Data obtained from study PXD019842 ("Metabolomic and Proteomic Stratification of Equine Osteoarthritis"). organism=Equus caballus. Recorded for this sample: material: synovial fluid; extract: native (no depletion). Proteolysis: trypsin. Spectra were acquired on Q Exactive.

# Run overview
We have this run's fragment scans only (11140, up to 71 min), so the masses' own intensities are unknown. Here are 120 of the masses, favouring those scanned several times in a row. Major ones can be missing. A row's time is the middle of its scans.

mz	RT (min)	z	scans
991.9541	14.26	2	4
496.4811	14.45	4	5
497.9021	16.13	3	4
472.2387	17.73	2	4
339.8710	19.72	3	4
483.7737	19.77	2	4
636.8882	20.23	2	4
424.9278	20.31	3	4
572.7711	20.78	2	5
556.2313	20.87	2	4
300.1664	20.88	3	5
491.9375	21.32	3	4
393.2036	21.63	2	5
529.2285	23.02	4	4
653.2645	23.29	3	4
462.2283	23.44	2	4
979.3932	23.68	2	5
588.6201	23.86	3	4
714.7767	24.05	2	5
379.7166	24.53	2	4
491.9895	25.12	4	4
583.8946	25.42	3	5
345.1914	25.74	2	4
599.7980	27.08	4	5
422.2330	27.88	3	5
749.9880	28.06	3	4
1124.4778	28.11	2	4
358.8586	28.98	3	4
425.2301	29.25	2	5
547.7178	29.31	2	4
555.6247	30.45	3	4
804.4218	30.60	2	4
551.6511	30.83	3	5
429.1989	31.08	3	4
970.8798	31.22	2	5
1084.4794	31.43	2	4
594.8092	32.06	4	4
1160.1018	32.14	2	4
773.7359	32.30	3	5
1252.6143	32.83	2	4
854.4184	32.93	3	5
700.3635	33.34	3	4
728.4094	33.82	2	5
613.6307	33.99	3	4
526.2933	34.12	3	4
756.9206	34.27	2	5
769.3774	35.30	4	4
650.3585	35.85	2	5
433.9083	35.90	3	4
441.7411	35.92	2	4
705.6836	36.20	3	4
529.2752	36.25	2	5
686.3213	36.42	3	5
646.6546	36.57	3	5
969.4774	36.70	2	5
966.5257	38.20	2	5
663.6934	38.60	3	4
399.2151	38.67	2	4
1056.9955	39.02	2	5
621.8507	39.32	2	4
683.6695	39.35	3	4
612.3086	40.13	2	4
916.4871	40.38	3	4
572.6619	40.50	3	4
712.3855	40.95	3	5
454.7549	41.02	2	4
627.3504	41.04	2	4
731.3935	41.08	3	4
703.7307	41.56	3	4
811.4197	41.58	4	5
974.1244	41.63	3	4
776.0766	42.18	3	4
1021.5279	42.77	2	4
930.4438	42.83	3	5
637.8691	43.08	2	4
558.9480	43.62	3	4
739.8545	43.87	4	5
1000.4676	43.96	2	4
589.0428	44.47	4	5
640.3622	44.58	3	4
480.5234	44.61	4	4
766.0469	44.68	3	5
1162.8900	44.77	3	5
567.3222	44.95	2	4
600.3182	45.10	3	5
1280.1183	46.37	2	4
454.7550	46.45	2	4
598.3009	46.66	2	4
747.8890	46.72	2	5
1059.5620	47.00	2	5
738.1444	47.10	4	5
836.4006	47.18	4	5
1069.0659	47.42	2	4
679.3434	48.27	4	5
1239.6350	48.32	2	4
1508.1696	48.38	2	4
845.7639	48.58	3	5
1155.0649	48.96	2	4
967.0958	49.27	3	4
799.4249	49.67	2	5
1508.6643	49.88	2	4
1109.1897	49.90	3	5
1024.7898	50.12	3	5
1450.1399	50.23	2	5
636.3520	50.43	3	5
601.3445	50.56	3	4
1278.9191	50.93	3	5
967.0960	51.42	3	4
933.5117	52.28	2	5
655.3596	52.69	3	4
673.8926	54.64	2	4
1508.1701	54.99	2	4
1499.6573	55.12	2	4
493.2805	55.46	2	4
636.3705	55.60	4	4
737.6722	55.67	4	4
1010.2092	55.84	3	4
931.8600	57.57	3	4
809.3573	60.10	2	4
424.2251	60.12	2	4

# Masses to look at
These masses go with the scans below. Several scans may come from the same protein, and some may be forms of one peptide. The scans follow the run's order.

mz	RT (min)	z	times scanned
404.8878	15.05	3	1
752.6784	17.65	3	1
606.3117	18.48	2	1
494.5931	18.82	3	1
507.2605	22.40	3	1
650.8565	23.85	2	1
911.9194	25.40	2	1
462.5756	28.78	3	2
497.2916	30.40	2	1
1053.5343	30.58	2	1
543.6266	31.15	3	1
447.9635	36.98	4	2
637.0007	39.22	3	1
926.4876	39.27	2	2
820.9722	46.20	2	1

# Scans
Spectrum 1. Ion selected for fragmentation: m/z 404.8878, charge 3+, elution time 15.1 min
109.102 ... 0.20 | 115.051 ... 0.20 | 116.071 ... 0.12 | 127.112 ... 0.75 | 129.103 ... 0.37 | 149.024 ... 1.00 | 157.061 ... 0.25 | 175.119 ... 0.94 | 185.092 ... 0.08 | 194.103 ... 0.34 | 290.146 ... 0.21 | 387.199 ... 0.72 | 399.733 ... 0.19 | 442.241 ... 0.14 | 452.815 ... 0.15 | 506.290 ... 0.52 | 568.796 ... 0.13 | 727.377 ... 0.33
Top hit: SNKRPSGVPDR
Confidence: confident
Assigned peaks:
| m/z | ion |
|---|---|
| 175.119 | y1 |
| 290.146 | y2 |
| 387.199 | y3 |
| 194.103 | y3^2 |
| 442.241 | y8^2 |
| 506.290 | y9^2 |
| 185.092 | int PS |

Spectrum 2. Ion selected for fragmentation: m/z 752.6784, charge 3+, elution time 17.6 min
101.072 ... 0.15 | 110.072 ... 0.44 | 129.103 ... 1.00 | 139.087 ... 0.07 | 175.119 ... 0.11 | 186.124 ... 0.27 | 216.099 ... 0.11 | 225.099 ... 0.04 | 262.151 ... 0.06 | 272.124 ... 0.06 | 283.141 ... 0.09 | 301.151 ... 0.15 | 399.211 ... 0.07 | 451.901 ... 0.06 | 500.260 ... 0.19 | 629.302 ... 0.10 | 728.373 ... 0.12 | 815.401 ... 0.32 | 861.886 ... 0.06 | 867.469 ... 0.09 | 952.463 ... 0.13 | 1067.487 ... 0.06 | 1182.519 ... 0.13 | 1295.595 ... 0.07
Top hit: GKDSQETSQLDDHSVETHSR
Confidence: confident
Assigned peaks:
| m/z | ion |
|---|---|
| 175.119 | y1 |
| 262.151 | y2 |
| 399.211 | y3 |
| 500.260 | y4 |
| 629.302 | y5 |
| 728.373 | y6 |
| 815.401 | y7 |
| 952.463 | y8 |
| 1067.487 | y9 |
| 1182.519 | y10 |
| 1295.595 | y11 |
| 186.124 | b2 |
| 301.151 | b3 |
| 861.886 | y15-H2O^2 |
| 283.141 | b3-H2O |
| 216.099 | int SQ |
| 225.099 | int HS |
| 101.072 | imm. Q |
| 110.072 | imm. H |

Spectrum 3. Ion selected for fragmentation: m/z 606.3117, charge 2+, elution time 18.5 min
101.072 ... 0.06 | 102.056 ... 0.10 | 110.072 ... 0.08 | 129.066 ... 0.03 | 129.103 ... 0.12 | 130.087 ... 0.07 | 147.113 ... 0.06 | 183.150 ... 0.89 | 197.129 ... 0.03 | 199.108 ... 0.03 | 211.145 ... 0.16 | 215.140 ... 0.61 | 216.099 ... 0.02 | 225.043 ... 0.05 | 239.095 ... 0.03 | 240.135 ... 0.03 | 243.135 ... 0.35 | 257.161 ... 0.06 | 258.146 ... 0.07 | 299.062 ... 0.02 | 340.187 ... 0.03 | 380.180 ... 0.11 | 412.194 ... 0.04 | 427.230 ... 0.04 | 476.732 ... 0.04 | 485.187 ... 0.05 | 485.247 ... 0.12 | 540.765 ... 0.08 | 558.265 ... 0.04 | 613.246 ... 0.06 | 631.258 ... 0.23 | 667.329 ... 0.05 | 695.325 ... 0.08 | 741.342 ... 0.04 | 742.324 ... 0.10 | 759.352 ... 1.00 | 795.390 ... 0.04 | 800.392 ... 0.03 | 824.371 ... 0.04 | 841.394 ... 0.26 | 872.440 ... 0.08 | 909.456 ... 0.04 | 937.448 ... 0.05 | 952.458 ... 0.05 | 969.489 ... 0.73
Top hit: LEPAM[+15.9949]EHLQK
Confidence: confident
Assigned peaks:
| m/z | ion |
|---|---|
| 147.113 | y1 |
| 872.440 | y7 |
| 969.489 | y8 |
| 485.247 | y8^2 |
| 243.135 | b2 |
| 340.187 | b3 |
| 558.265 | b5 |
| 824.371 | b7 |
| 937.448 | b8 |
| 129.103 | y1-H2O |
| 130.087 | y1-NH3 |
| 257.161 | y2-H2O |
| 258.146 | y2-NH3 |
| 952.458 | y8-NH3 |
| 476.732 | y8-NH3^2 |
| 540.765 | y9-H2O^2 |
| 215.140 | a2 |
| 909.456 | a8 |
| 485.187 | int AM[+15.9949]EH |
| 695.325 | int PAM[+15.9949]EHL |
| 101.072 | imm. Q |
| 102.056 | imm. E |
| 110.072 | imm. H |

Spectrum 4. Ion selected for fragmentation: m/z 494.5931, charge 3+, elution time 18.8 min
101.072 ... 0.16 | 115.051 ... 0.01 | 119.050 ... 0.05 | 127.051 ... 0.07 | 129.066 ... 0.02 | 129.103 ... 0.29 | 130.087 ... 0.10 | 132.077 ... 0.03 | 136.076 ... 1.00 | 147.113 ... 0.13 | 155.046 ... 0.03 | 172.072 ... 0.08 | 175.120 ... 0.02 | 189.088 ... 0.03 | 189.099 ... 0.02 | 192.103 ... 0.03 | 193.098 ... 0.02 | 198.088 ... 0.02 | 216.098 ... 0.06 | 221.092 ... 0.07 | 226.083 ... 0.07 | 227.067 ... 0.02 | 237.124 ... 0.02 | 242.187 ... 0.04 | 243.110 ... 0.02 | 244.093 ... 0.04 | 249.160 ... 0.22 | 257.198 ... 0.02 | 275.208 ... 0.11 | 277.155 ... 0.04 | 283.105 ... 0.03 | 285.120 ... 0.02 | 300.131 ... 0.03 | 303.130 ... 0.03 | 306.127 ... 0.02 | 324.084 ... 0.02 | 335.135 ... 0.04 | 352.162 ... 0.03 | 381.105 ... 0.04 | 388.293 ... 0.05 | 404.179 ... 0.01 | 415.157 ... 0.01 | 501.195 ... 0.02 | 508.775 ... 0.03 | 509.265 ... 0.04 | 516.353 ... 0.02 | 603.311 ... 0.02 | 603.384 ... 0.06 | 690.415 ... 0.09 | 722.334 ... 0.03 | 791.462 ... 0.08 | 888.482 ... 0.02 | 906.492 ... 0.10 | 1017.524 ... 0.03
Top hit: IYGNQDTSSQLKK
Confidence: confident
Assigned peaks:
| m/z | ion |
|---|---|
| 147.113 | y1 |
| 275.208 | y2 |
| 388.293 | y3 |
| 516.353 | y4 |
| 603.384 | y5 |
| 690.415 | y6 |
| 791.462 | y7 |
| 906.492 | y8 |
| 603.311 | y11^2 |
| 277.155 | b2 |
| 129.103 | y1-H2O |
| 130.087 | y1-NH3 |
| 257.198 | y2-H2O |
| 888.482 | y8-H2O |
| 1017.524 | y9-NH3 |
| 508.775 | y9-H2O^2 |
| 509.265 | y9-NH3^2 |
| 249.160 | a2 |
| 172.072 | int GN |
| 189.088 | int TS |
| 193.098 | int YG-CO |
| 198.088 | int SQ-H2O |
| 216.098 | int SQ |
| 221.092 | int YG |
| 242.187 | int LK |
| 243.110 | int NQ |
| 244.093 | int QD |
| 285.120 | int SSQ-H2O |
| 300.131 | int GNQ |
| 303.130 | int SSQ |
| 335.135 | int YGN |
| 404.179 | int TSSQ |
| 415.157 | int GNQD |
| 101.072 | imm. Q |
| 136.076 | imm. Y |

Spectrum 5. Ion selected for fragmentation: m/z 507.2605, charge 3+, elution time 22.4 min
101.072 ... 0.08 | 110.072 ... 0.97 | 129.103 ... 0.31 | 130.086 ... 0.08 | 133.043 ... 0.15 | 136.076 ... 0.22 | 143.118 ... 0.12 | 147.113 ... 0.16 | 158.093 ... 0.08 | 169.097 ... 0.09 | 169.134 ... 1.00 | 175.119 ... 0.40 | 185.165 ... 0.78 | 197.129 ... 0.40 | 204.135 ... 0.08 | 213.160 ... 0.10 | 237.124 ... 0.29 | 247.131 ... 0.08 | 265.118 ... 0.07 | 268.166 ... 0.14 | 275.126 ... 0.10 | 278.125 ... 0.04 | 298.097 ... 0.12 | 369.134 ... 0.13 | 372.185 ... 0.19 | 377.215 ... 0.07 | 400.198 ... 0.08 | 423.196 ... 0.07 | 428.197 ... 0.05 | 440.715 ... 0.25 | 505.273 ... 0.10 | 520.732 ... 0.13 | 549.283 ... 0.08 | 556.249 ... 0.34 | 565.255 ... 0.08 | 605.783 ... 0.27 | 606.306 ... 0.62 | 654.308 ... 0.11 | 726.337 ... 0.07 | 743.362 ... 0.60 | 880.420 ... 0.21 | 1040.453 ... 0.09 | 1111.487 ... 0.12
Top hit: LVPVAC[+57.0215]HHGC[+57.0215]TLR
Confidence: confident
Assigned peaks:
| m/z | ion |
|---|---|
| 175.119 | y1 |
| 549.283 | y4 |
| 606.306 | y5 |
| 743.362 | y6 |
| 372.185 | y6^2 |
| 880.420 | y7 |
| 440.715 | y7^2 |
| 1040.453 | y8 |
| 520.732 | y8^2 |
| 1111.487 | y9 |
| 556.249 | y9^2 |
| 605.783 | y10^2 |
| 654.308 | y11^2 |
| 213.160 | b2 |
| 158.093 | y1-NH3 |
| 726.337 | y6-NH3 |
| 185.165 | a2 |
| 169.134 | int VP-CO |
| 197.129 | int VP |
| 247.131 | int HH-CO |
| 268.166 | int PVA |
| 275.126 | int HH |
| 298.097 | int C[+57.0215]H |
| 369.134 | int AC[+57.0215]H |
| 428.197 | int PVAC[+57.0215] |
| 565.255 | int PVAC[+57.0215]H |
| 110.072 | imm. H |
| 133.043 | imm. C(cam) |

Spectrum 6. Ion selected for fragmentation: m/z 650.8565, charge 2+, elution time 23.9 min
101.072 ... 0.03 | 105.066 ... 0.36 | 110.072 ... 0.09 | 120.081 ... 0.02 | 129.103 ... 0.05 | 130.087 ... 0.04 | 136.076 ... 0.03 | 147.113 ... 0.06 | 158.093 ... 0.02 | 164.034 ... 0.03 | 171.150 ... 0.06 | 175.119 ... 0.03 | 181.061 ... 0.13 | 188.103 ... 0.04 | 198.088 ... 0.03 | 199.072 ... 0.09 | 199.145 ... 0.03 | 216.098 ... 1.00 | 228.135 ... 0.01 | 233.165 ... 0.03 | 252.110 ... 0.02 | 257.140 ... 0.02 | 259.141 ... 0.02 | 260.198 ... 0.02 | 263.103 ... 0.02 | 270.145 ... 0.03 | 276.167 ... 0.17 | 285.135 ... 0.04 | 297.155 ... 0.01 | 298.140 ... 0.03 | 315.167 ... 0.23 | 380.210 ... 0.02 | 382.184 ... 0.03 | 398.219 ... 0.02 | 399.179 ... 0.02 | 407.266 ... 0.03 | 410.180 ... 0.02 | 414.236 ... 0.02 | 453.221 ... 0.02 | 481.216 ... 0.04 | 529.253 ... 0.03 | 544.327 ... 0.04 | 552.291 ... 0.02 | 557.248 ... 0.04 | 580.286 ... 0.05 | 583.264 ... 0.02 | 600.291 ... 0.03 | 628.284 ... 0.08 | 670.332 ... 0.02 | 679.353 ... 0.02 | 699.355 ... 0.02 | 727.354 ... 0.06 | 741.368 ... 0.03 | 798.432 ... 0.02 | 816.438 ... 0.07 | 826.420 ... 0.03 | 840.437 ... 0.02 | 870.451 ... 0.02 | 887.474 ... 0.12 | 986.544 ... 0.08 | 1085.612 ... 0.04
Top hit: SQVVAGTNHFIK
Confidence: confident
Assigned peaks:
| m/z | ion |
|---|---|
| 147.113 | y1 |
| 260.198 | y2 |
| 407.266 | y3 |
| 544.327 | y4 |
| 380.210 | y6^2 |
| 816.438 | y7 |
| 887.474 | y8 |
| 986.544 | y9 |
| 1085.612 | y10 |
| 216.098 | b2 |
| 315.167 | b3 |
| 414.236 | b4 |
| 129.103 | y1-H2O |
| 130.087 | y1-NH3 |
| 798.432 | y7-H2O |
| 870.451 | y8-NH3 |
| 198.088 | b2-H2O |
| 199.072 | b2-NH3 |
| 297.155 | b3-H2O |
| 298.140 | b3-NH3 |
| 188.103 | a2 |
| 171.150 | int VV-CO |
| 199.145 | int VV |
| 228.135 | int QV |
| 252.110 | int NH |
| 257.140 | int HF-CO |
| 285.135 | int HF |
| 398.219 | int HFI |
| 399.179 | int NHF |
| 410.180 | int GTNH |
| 101.072 | imm. Q |
| 110.072 | imm. H |
| 120.081 | imm. F |

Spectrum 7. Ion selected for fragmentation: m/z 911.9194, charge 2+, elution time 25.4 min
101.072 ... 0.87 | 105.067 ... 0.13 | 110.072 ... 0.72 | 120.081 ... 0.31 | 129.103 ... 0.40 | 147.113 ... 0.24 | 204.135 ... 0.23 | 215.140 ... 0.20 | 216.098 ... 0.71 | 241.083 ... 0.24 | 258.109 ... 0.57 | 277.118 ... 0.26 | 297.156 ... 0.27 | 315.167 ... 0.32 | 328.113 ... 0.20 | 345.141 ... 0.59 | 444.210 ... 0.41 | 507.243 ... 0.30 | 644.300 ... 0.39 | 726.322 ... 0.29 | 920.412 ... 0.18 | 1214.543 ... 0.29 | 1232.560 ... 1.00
Top hit: VSQEFPSQEFHSSEGK
Confidence: confident
Assigned peaks:
| m/z | ion |
|---|---|
| 147.113 | y1 |
| 204.135 | y2 |
| 507.243 | y5 |
| 644.300 | y6 |
| 920.412 | y8 |
| 1232.560 | y11 |
| 315.167 | b3 |
| 444.210 | b4 |
| 129.103 | y1-H2O |
| 1214.543 | y11-H2O |
| 297.156 | b3-H2O |
| 216.098 | int SQ |
| 258.109 | int QE |
| 277.118 | int EF |
| 345.141 | int SQE |
| 726.322 | int PSQEFH |
| 101.072 | imm. Q |
| 110.072 | imm. H |
| 120.081 | imm. F |

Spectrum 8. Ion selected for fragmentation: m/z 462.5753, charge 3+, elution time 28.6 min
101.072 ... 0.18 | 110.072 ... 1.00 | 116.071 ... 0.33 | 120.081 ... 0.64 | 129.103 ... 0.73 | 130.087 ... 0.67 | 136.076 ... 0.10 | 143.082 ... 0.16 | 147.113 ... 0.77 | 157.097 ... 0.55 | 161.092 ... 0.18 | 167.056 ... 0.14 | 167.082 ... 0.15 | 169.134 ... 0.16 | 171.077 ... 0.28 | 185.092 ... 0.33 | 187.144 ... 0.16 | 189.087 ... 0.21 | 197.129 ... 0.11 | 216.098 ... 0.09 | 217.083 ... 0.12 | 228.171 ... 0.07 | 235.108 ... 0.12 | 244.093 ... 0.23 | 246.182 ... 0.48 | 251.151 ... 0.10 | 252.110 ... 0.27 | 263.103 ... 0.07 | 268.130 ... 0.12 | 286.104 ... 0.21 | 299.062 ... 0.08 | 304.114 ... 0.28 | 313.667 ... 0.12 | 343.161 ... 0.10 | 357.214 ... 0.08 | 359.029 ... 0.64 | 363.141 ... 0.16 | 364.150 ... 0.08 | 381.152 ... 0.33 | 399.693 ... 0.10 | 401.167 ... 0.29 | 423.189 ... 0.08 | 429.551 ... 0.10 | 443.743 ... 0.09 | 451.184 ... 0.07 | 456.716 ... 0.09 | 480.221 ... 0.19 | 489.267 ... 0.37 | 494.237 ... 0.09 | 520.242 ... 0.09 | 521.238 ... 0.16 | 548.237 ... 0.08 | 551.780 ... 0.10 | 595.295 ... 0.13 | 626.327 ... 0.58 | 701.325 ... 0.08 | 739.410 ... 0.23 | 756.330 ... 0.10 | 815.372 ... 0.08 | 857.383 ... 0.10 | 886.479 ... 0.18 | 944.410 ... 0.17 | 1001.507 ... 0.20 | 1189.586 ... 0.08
Top hit: VPSTDFLHNEVK
Confidence: confident
Assigned peaks:
| m/z | ion |
|---|---|
| 147.113 | y1 |
| 246.182 | y2 |
| 489.267 | y4 |
| 626.327 | y5 |
| 313.667 | y5^2 |
| 739.410 | y6 |
| 886.479 | y7 |
| 443.743 | y7^2 |
| 1001.507 | y8 |
| 551.780 | y9^2 |
| 1189.586 | y10 |
| 595.295 | y10^2 |
| 429.551 | y11^3 |
| 197.129 | b2 |
| 129.103 | y1-H2O |
| 130.087 | y1-NH3 |
| 228.171 | y2-H2O |
| 357.214 | y3-H2O |
| 169.134 | a2 |
| 157.097 | int PS-CO |
| 161.092 | int ST-CO |
| 167.082 | int PS-H2O |
| 171.077 | int ST-H2O |
| 185.092 | int PS |
| 189.087 | int ST |
| 216.098 | int NE-CO |
| 217.083 | int TD |
| 235.108 | int DF-CO |
| 244.093 | int NE |
| 251.151 | int LH |
| 252.110 | int HN |
| 263.103 | int DF |
| 286.104 | int STD-H2O |
| 304.114 | int STD |
| 343.161 | int NEV |
| 363.141 | int HNE-H2O |
| 364.150 | int TDF |
| 381.152 | int HNE |
| 401.167 | int PSTD |
| 451.184 | int STDF |
| 480.221 | int HNEV |
| 494.237 | int LHNE |
| 548.237 | int PSTDF |
| 110.072 | imm. H |
| 120.081 | imm. F |

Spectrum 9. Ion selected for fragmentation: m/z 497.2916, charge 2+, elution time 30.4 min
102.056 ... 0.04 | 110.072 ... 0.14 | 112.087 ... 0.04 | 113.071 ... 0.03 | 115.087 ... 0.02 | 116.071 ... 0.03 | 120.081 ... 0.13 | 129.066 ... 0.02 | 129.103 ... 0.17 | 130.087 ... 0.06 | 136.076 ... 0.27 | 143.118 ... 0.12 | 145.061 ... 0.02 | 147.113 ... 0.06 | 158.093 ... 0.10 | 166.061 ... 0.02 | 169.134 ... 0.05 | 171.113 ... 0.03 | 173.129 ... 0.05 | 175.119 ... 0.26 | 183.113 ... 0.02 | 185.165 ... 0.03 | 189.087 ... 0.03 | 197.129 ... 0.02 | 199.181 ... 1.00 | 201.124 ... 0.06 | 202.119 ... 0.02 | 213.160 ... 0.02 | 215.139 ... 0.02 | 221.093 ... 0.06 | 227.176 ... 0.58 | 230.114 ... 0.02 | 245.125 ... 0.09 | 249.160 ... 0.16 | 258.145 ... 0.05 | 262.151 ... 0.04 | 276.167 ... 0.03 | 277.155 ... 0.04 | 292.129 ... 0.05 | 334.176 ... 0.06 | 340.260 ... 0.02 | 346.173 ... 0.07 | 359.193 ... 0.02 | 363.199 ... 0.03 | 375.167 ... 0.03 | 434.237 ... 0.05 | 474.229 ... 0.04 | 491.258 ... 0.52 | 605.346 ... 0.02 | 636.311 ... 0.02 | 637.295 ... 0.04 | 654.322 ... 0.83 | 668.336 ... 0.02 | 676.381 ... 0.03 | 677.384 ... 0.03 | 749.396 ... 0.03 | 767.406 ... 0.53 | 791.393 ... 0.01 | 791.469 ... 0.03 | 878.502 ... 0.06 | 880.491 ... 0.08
Top hit: LLIYAASSR
Confidence: confident
Assigned peaks:
| m/z | ion |
|---|---|
| 175.119 | y1 |
| 262.151 | y2 |
| 491.258 | y5 |
| 654.322 | y6 |
| 767.406 | y7 |
| 880.491 | y8 |
| 227.176 | b2 |
| 340.260 | b3 |
| 158.093 | y1-NH3 |
| 245.125 | y2-NH3 |
| 474.229 | y5-NH3 |
| 636.311 | y6-H2O |
| 637.295 | y6-NH3 |
| 749.396 | y7-H2O |
| 199.181 | a2 |
| 230.114 | int AAS |
| 249.160 | int IY-CO |
| 277.155 | int IY |
| 112.087 | imm. R-NH3 |
| 136.076 | imm. Y |

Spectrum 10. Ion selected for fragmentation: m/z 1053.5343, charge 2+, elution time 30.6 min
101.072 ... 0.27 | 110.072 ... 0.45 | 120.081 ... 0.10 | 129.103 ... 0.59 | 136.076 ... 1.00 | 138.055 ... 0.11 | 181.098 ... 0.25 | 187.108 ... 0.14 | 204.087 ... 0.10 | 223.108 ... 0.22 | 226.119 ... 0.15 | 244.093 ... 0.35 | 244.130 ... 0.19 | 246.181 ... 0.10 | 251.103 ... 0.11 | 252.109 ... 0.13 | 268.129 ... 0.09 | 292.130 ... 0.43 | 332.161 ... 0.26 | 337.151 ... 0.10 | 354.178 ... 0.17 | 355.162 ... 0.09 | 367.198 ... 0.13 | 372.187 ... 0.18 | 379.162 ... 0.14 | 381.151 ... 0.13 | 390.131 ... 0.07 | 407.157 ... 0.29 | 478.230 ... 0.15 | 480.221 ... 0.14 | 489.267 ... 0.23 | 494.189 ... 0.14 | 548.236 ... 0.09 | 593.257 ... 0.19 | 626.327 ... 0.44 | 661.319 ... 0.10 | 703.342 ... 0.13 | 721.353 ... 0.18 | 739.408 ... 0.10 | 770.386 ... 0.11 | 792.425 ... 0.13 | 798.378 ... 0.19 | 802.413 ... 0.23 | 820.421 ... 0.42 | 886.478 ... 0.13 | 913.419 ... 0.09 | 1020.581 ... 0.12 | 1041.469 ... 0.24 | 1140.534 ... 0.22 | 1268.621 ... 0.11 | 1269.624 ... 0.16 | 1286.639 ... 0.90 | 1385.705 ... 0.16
Against scan 8, this peptide measures about 720.35 Da heavier. Recurring here: that scan's y2, y4, y5, y6 and y7.
Top hit: VSYQDKVPSTDFLHNEVK
Confidence: confident
Assigned peaks:
| m/z | ion |
|---|---|
| 246.181 | y2 |
| 489.267 | y4 |
| 626.327 | y5 |
| 739.408 | y6 |
| 886.478 | y7 |
| 1286.639 | y11 |
| 1385.705 | y12 |
| 187.108 | b2 |
| 478.230 | b4 |
| 593.257 | b5 |
| 721.353 | b6 |
| 820.421 | b7 |
| 129.103 | y1-H2O |
| 1268.621 | y11-H2O |
| 1269.624 | y11-NH3 |
| 332.161 | b3-H2O |
| 703.342 | b6-H2O |
| 802.413 | b7-H2O |
| 792.425 | a7 |
| 223.108 | int SY-CO |
| 244.093 | int QD |
| 244.130 | int DK |
| 251.103 | int SY |
| 252.109 | int HN |
| 292.130 | int YQ |
| 372.187 | int QDK |
| 379.162 | int SYQ |
| 381.151 | int HNE |
| 407.157 | int YQD |
| 480.221 | int HNEV |
| 494.189 | int SYQD |
| 548.236 | int PSTDF |
| 661.319 | int PSTDFL |
| 101.072 | imm. Q |
| 110.072 | imm. H |
| 120.081 | imm. F |
| 136.076 | imm. Y |

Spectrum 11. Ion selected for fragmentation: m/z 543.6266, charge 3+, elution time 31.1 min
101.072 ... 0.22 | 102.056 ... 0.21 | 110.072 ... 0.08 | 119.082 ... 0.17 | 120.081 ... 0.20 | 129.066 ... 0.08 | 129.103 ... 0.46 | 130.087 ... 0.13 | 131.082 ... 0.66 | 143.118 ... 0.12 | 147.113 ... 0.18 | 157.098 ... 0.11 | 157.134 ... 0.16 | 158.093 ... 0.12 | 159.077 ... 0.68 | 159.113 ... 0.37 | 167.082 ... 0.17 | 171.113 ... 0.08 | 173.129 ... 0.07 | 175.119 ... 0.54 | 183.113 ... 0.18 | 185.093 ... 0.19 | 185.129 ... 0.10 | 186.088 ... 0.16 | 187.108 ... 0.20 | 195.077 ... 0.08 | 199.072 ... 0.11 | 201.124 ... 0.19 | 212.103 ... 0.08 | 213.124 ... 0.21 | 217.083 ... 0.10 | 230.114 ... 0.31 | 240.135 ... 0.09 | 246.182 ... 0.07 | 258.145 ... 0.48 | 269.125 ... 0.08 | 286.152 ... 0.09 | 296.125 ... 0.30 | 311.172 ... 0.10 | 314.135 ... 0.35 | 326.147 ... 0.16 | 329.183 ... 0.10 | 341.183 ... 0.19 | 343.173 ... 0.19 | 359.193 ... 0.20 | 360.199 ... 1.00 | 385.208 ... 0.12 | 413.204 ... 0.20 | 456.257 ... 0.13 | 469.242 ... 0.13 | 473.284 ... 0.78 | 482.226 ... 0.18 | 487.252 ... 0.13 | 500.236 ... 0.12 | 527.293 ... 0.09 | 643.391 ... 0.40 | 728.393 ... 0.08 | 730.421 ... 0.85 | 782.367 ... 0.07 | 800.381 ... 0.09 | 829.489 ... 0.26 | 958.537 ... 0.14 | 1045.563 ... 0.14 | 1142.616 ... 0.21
Top hit: SAVTQPSEVSVALGQR
Confidence: confident
Assigned peaks:
| m/z | ion |
|---|---|
| 175.119 | y1 |
| 360.199 | y3 |
| 473.284 | y4 |
| 643.391 | y6 |
| 730.421 | y7 |
| 829.489 | y8 |
| 958.537 | y9 |
| 1045.563 | y10 |
| 1142.616 | y11 |
| 159.077 | b2 |
| 258.145 | b3 |
| 359.193 | b4 |
| 487.252 | b5 |
| 800.381 | b8 |
| 158.093 | y1-NH3 |
| 286.152 | y2-NH3 |
| 343.173 | y3-NH3 |
| 456.257 | y4-NH3 |
| 527.293 | y5-NH3 |
| 240.135 | b3-H2O |
| 341.183 | b4-H2O |
| 469.242 | b5-H2O |
| 782.367 | b8-H2O |
| 131.082 | a2 |
| 143.118 | int AV-CO |
| 157.098 | int PS-CO |
| 157.134 | int AL-CO |
| 159.113 | int VS-CO |
| 167.082 | int PS-H2O |
| 171.113 | int AV |
| 173.129 | int VT-CO |
| 183.113 | int VT-H2O |
| 185.093 | int PS |
| 185.129 | int AL |
| 186.088 | int GQ |
| 187.108 | int VS |
| 199.072 | int SE-H2O |
| 201.124 | int VT |
| 212.103 | int TQ-H2O |
| 217.083 | int SE |
| 230.114 | int TQ |
| 296.125 | int PSE-H2O |
| 311.172 | int VTQ-H2O |
| 314.135 | int PSE |
| 329.183 | int VTQ |
| 413.204 | int PSEV |
| 500.236 | int PSEVS |
| 101.072 | imm. Q |
| 102.056 | imm. E |

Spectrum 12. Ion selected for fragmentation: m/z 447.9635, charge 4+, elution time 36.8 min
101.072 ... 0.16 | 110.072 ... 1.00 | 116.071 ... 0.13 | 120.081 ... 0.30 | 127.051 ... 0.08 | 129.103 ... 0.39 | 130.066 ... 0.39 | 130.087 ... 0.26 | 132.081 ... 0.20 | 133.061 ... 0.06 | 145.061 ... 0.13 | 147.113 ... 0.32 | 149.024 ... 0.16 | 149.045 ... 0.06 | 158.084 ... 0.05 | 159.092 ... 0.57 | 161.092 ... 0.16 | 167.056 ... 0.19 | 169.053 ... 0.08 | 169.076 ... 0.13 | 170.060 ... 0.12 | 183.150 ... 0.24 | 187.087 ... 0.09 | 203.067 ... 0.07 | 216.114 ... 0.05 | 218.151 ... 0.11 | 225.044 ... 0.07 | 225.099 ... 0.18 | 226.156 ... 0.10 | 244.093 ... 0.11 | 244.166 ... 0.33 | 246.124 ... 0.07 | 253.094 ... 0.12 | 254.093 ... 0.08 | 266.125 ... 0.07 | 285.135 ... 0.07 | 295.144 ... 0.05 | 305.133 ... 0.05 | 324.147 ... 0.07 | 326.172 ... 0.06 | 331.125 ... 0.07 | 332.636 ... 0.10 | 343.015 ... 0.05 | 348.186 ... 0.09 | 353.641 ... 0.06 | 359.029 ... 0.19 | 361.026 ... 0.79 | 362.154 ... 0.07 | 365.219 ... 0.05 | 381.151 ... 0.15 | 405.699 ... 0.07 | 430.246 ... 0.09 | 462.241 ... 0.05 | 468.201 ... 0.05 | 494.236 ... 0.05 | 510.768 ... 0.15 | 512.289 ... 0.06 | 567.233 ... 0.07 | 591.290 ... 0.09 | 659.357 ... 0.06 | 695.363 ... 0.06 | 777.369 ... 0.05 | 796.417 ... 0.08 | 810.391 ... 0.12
Top hit: DGWHSWPIDHQWPK
Confidence: confident
Assigned peaks:
| m/z | ion |
|---|---|
| 147.113 | y1 |
| 244.166 | y2 |
| 430.246 | y3 |
| 695.363 | y5 |
| 348.186 | y5^2 |
| 810.391 | y6 |
| 405.699 | y6^2 |
| 462.241 | y7^2 |
| 510.768 | y8^2 |
| 129.103 | y1-H2O |
| 130.087 | y1-NH3 |
| 226.156 | y2-H2O |
| 145.061 | a2 |
| 326.172 | int PID |
| 381.151 | int DHQ |
| 468.201 | int GWHS |
| 494.236 | int IDHQ |
| 567.233 | int DHQW |
| 591.290 | int PIDHQ |
| 777.369 | int PIDHQW |
| 101.072 | imm. Q |
| 110.072 | imm. H |
| 159.092 | imm. W |
Probable second peptide in the scan: TSDQIHFFFAK/3 at m/z 447.56, with y2 218.151, y3 365.219, y4 512.289, y5 659.357, y6 796.417

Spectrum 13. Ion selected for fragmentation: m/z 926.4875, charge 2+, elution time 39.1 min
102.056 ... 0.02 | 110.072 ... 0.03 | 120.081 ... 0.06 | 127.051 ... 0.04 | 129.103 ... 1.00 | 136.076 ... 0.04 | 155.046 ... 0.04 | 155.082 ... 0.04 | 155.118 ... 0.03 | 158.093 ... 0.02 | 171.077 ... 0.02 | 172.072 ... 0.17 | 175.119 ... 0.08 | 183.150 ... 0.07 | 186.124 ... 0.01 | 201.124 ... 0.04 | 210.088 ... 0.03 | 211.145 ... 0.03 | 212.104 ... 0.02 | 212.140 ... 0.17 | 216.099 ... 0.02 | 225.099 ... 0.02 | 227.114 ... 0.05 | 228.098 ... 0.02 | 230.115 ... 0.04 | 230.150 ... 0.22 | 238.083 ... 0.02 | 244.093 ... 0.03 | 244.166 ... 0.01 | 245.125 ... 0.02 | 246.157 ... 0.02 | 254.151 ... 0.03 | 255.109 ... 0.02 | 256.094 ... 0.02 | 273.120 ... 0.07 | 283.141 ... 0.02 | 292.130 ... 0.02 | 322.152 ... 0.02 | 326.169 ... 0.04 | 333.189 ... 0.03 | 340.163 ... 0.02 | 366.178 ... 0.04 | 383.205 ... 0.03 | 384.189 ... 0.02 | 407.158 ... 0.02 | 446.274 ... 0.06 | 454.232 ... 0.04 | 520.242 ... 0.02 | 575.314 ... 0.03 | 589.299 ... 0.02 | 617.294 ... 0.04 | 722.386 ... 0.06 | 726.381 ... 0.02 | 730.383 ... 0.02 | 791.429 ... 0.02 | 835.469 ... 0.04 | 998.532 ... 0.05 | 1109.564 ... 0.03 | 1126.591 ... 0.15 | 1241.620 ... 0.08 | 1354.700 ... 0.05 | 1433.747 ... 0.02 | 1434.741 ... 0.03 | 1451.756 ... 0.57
Top hit: GNTKPIDQYIFELSAR
Confidence: confident
Assigned peaks:
| m/z | ion |
|---|---|
| 175.119 | y1 |
| 246.157 | y2 |
| 333.189 | y3 |
| 446.274 | y4 |
| 575.314 | y5 |
| 722.386 | y6 |
| 835.469 | y7 |
| 998.532 | y8 |
| 1126.591 | y9 |
| 1241.620 | y10 |
| 1354.700 | y11 |
| 1451.756 | y12 |
| 172.072 | b2 |
| 273.120 | b3 |
| 726.381 | b7 |
| 158.093 | y1-NH3 |
| 1109.564 | y9-NH3 |
| 1433.747 | y12-H2O |
| 1434.741 | y12-NH3 |
| 155.046 | b2-NH3 |
| 255.109 | b3-H2O |
| 256.094 | b3-NH3 |
| 383.205 | b4-H2O |
| 384.189 | b4-NH3 |
| 245.125 | a3 |
| 183.150 | int PI-CO |
| 201.124 | int LS |
| 211.145 | int PI |
| 212.140 | int TK-H2O |
| 216.099 | int NT |
| 230.150 | int TK |
| 244.093 | int DQ |
| 292.130 | int QY |
| 326.169 | int PID |
| 407.158 | int DQY |
| 454.232 | int PIDQ |
| 520.242 | int IDQY |
| 617.294 | int PIDQY |
| 730.383 | int PIDQYI |
| 102.056 | imm. E |
| 120.081 | imm. F |
| 136.076 | imm. Y |

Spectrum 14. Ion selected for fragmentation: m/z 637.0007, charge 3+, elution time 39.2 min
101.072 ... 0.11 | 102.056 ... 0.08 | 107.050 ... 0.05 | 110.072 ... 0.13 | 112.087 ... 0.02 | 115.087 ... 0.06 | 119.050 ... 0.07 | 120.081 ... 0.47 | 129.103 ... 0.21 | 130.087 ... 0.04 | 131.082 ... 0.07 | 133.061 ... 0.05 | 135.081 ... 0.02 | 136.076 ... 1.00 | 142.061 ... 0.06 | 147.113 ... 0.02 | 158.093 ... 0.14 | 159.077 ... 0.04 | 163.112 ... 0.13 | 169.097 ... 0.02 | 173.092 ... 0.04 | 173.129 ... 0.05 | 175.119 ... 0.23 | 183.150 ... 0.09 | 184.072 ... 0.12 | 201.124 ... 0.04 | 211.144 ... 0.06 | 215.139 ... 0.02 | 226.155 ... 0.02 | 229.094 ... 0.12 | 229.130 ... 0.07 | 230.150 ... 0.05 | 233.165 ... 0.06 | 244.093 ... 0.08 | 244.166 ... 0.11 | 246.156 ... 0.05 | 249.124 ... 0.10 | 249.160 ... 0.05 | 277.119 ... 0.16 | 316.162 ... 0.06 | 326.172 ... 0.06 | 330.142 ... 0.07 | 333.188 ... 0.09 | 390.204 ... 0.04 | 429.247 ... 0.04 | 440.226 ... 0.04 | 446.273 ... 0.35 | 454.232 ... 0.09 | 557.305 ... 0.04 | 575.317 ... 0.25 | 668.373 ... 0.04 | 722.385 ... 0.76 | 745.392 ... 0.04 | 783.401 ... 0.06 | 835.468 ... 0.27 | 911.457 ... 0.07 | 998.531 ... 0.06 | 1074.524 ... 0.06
Against scan 13, the neutral mass is about 57.02 Da heavier. Recurring here: scan 13's y1, y2, y3, y4, y5, y6, y7 and y8. Shifted by that mass: that scan's b2 to 229.094, b3 to 330.142, b7 to 783.401.
Top hit: [+57.0215]-GNTKPIDQYIFELSAR
Confidence: leaning
Assigned peaks:
| m/z | ion |
|---|---|
| 175.119 | y1 |
| 246.156 | y2 |
| 333.188 | y3 |
| 446.273 | y4 |
| 575.317 | y5 |
| 722.385 | y6 |
| 835.468 | y7 |
| 998.531 | y8 |
| 229.094 | b2 |
| 330.142 | b3 |
| 668.373 | b6 |
| 783.401 | b7 |
| 911.457 | b8 |
| 1074.524 | b9 |
| 158.093 | y1-NH3 |
| 229.130 | y2-NH3 |
| 316.162 | y3-NH3 |
| 429.247 | y4-NH3 |
| 557.305 | y5-H2O |
| 440.226 | b4-H2O |
| 131.082 | int SA-CO |
| 159.077 | int SA |
| 173.129 | int LS-CO |
| 183.150 | int PI-CO |
| 201.124 | int LS |
| 211.144 | int PI |
| 226.155 | int KP |
| 230.150 | int TK |
| 244.093 | int DQ |
| 249.124 | int FE-CO |
| 277.119 | int FE |
| 326.172 | int PID |
| 390.204 | int IFE |
| 454.232 | int PIDQ |
| 101.072 | imm. Q |
| 102.056 | imm. E |
| 112.087 | imm. R-NH3 |
| 120.081 | imm. F |
| 136.076 | imm. Y |

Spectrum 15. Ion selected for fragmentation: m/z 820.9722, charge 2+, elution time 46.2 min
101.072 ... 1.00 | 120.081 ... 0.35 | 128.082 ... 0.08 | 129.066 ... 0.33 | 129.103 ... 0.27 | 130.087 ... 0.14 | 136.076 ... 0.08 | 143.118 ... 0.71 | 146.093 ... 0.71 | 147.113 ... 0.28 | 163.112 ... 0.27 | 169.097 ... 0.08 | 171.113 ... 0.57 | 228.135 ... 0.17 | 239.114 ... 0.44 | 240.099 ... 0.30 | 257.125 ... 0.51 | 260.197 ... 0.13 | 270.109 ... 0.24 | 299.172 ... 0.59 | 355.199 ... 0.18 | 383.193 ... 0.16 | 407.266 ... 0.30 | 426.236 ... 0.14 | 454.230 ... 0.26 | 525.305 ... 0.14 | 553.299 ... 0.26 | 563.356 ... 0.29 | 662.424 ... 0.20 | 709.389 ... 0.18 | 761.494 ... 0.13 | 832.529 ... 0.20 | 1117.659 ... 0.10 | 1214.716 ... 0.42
Top hit: AVQQPDGLAVVGVFLK
Confidence: confident
Assigned peaks:
| m/z | ion |
|---|---|
| 147.113 | y1 |
| 260.197 | y2 |
| 407.266 | y3 |
| 563.356 | y5 |
| 662.424 | y6 |
| 761.494 | y7 |
| 832.529 | y8 |
| 1117.659 | y11 |
| 1214.716 | y12 |
| 171.113 | b2 |
| 299.172 | b3 |
| 129.103 | y1-H2O |
| 130.087 | y1-NH3 |
| 143.118 | a2 |
| 228.135 | int VQ |
| 257.125 | int QQ |
| 270.109 | int PDG |
| 383.193 | int PDGL |
| 454.230 | int PDGLA |
| 553.299 | int PDGLAV |
| 101.072 | imm. Q |
| 120.081 | imm. F |

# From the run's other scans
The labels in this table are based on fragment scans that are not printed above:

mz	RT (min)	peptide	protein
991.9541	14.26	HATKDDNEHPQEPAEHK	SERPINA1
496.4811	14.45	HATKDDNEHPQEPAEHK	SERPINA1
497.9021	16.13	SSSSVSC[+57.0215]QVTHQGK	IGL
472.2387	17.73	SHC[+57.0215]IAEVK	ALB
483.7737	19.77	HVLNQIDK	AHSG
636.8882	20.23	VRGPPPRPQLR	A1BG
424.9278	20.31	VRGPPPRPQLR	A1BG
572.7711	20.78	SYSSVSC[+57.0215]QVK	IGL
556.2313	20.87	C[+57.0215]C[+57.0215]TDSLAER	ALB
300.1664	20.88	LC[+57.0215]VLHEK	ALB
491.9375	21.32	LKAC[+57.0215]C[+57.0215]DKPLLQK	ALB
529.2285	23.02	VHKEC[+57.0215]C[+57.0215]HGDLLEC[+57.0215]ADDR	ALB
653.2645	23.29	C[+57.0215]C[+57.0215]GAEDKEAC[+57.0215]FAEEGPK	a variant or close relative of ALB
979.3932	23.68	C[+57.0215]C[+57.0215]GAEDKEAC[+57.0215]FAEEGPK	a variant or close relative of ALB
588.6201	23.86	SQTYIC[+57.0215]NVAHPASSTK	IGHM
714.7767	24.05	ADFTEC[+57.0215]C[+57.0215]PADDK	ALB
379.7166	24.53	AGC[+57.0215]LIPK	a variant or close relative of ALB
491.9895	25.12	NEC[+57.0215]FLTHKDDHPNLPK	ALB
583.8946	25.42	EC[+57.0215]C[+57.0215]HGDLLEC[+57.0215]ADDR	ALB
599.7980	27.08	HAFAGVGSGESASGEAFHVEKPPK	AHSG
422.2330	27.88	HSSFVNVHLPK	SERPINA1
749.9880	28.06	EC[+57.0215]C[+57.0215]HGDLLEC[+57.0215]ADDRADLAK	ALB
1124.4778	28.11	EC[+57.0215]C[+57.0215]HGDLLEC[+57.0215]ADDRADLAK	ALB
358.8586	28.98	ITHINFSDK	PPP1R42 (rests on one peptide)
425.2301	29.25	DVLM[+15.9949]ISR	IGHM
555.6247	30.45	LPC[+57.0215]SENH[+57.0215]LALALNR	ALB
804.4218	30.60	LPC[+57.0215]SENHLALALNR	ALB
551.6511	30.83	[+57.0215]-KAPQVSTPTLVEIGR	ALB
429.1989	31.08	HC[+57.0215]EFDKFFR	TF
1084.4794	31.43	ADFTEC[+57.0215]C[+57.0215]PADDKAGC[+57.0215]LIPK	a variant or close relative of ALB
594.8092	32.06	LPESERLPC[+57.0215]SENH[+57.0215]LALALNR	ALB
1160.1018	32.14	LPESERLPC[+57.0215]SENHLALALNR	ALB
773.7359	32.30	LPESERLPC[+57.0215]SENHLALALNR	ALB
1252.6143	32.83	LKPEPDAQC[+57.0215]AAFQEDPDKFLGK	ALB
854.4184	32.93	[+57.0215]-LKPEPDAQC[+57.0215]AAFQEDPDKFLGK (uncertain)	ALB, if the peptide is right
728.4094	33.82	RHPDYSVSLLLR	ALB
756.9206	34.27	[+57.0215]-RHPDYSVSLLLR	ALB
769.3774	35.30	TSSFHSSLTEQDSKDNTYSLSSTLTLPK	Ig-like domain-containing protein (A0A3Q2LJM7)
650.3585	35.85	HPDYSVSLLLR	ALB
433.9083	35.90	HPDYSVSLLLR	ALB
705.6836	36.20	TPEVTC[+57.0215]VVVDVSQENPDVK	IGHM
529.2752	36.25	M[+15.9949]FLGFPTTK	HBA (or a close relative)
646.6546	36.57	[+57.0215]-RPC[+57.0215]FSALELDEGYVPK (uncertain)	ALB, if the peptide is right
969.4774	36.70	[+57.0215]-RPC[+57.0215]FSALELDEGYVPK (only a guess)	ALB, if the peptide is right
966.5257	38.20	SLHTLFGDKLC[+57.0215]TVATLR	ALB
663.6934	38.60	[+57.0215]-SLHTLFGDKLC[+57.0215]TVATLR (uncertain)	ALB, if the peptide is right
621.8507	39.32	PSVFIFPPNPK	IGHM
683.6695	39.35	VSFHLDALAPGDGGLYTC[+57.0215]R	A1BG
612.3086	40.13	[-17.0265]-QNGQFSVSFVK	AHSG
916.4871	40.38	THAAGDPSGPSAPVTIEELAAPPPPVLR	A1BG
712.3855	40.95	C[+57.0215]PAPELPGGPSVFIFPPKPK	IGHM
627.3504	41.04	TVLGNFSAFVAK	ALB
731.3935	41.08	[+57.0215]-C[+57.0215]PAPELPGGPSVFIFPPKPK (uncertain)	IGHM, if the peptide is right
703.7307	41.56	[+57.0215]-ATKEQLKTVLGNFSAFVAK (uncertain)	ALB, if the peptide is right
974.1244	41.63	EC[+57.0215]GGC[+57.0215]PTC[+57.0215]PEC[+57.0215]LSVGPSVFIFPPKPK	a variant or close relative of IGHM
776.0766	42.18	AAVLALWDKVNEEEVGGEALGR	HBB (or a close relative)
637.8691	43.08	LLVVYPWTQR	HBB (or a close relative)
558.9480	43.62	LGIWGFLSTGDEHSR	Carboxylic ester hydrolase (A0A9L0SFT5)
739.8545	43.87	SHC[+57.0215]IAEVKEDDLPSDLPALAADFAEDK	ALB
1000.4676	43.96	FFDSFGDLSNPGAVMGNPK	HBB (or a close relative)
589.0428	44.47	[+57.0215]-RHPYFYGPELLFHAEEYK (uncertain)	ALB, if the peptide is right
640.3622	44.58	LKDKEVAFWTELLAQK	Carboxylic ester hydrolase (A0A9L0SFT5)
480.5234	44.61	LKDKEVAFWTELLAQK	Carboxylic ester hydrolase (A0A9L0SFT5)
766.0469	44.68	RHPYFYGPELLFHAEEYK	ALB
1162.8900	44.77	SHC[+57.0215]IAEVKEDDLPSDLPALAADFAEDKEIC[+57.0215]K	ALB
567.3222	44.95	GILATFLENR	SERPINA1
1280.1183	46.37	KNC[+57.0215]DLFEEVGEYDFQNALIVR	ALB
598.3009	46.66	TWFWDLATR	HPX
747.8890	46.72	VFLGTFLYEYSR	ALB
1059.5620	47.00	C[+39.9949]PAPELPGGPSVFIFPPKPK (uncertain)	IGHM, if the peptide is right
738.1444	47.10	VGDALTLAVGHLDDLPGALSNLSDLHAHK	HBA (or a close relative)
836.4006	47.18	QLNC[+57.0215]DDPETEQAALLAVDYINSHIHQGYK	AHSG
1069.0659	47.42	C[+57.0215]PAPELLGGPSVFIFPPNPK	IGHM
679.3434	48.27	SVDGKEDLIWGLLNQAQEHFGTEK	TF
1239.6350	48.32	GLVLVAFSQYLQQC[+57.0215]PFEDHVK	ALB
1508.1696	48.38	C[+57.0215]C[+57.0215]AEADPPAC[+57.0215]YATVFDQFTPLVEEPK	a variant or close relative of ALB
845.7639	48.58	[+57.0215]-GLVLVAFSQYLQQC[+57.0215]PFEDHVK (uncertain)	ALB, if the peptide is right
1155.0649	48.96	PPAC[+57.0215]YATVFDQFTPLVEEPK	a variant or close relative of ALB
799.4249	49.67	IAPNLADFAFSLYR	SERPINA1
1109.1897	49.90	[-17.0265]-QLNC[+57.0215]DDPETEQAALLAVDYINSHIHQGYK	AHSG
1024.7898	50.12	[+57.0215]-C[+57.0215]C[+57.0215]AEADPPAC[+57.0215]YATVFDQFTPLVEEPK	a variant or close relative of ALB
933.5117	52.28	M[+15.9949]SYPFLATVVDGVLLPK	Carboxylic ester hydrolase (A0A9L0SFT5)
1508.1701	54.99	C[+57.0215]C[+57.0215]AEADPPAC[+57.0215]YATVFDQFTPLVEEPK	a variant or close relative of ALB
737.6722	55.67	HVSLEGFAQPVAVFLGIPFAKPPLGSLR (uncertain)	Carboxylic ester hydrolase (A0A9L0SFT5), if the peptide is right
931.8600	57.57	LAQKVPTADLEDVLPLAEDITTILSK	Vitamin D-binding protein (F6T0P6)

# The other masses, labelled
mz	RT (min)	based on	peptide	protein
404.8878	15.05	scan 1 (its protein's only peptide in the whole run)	SNKRPSGVPDR	IGL (rests on one peptide)
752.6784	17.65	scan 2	GKDSQETSQLDDHSVETHSR	SPP1
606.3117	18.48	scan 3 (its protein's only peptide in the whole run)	LEPAM[+15.9949]EHLQK	CFAP46 (rests on one peptide)
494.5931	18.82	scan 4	IYGNQDTSSQLKK	ITIH2
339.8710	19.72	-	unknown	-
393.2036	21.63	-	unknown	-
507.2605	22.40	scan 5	LVPVAC[+57.0215]HHGC[+57.0215]TLR	MFGE8
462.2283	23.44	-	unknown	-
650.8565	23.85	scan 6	SQVVAGTNHFIK	Cystatin domain-containing protein (A0A9L0TL07)
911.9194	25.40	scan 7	VSQEFPSQEFHSSEGK	SPP1
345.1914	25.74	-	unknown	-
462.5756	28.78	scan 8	VPSTDFLHNEVK	SMB domain-containing protein (F6VTD3)
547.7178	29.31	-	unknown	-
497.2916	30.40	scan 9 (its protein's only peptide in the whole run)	LLIYAASSR	Ig-like domain-containing protein (A0A9L0T8T8) (rests on one peptide)
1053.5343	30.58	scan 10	VSYQDKVPSTDFLHNEVK	SMB domain-containing protein (F6VTD3)
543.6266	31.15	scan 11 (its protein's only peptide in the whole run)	SAVTQPSEVSVALGQR	IGL (rests on one peptide)
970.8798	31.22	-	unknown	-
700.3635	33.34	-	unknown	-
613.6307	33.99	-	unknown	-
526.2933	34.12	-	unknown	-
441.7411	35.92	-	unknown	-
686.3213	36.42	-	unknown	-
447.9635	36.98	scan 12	DGWHSWPIDHQWPK	HPX
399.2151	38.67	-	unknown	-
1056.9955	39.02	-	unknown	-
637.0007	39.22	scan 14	[+57.0215]-GNTKPIDQYIFELSAR (uncertain)	Vitamin D-binding protein (F6T0P6), if the peptide is right
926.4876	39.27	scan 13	GNTKPIDQYIFELSAR	Vitamin D-binding protein (F6T0P6)
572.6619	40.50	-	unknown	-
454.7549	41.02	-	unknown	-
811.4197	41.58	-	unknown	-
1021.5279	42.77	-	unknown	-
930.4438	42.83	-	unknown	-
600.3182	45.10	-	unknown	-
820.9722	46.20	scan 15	AVQQPDGLAVVGVFLK	CA2
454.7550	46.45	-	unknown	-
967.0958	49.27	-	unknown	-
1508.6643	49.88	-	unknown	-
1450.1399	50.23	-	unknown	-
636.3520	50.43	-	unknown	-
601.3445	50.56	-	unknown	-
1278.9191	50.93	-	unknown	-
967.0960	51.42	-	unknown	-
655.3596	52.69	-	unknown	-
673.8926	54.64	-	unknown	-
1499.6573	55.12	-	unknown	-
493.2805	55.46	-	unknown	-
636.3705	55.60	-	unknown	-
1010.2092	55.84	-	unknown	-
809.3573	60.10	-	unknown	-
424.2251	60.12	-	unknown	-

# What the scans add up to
- Scans 2 and 7: 2 peptides of Secreted phosphoprotein 1 (SPP1, F7AYC1). These scans cover residues 220-239 and 268-283 of its 313 residues.
- Scans 8 and 10: 2 peptides of SMB domain-containing protein (F6VTD3). These scans cover residues 291-308 of its 374 residues.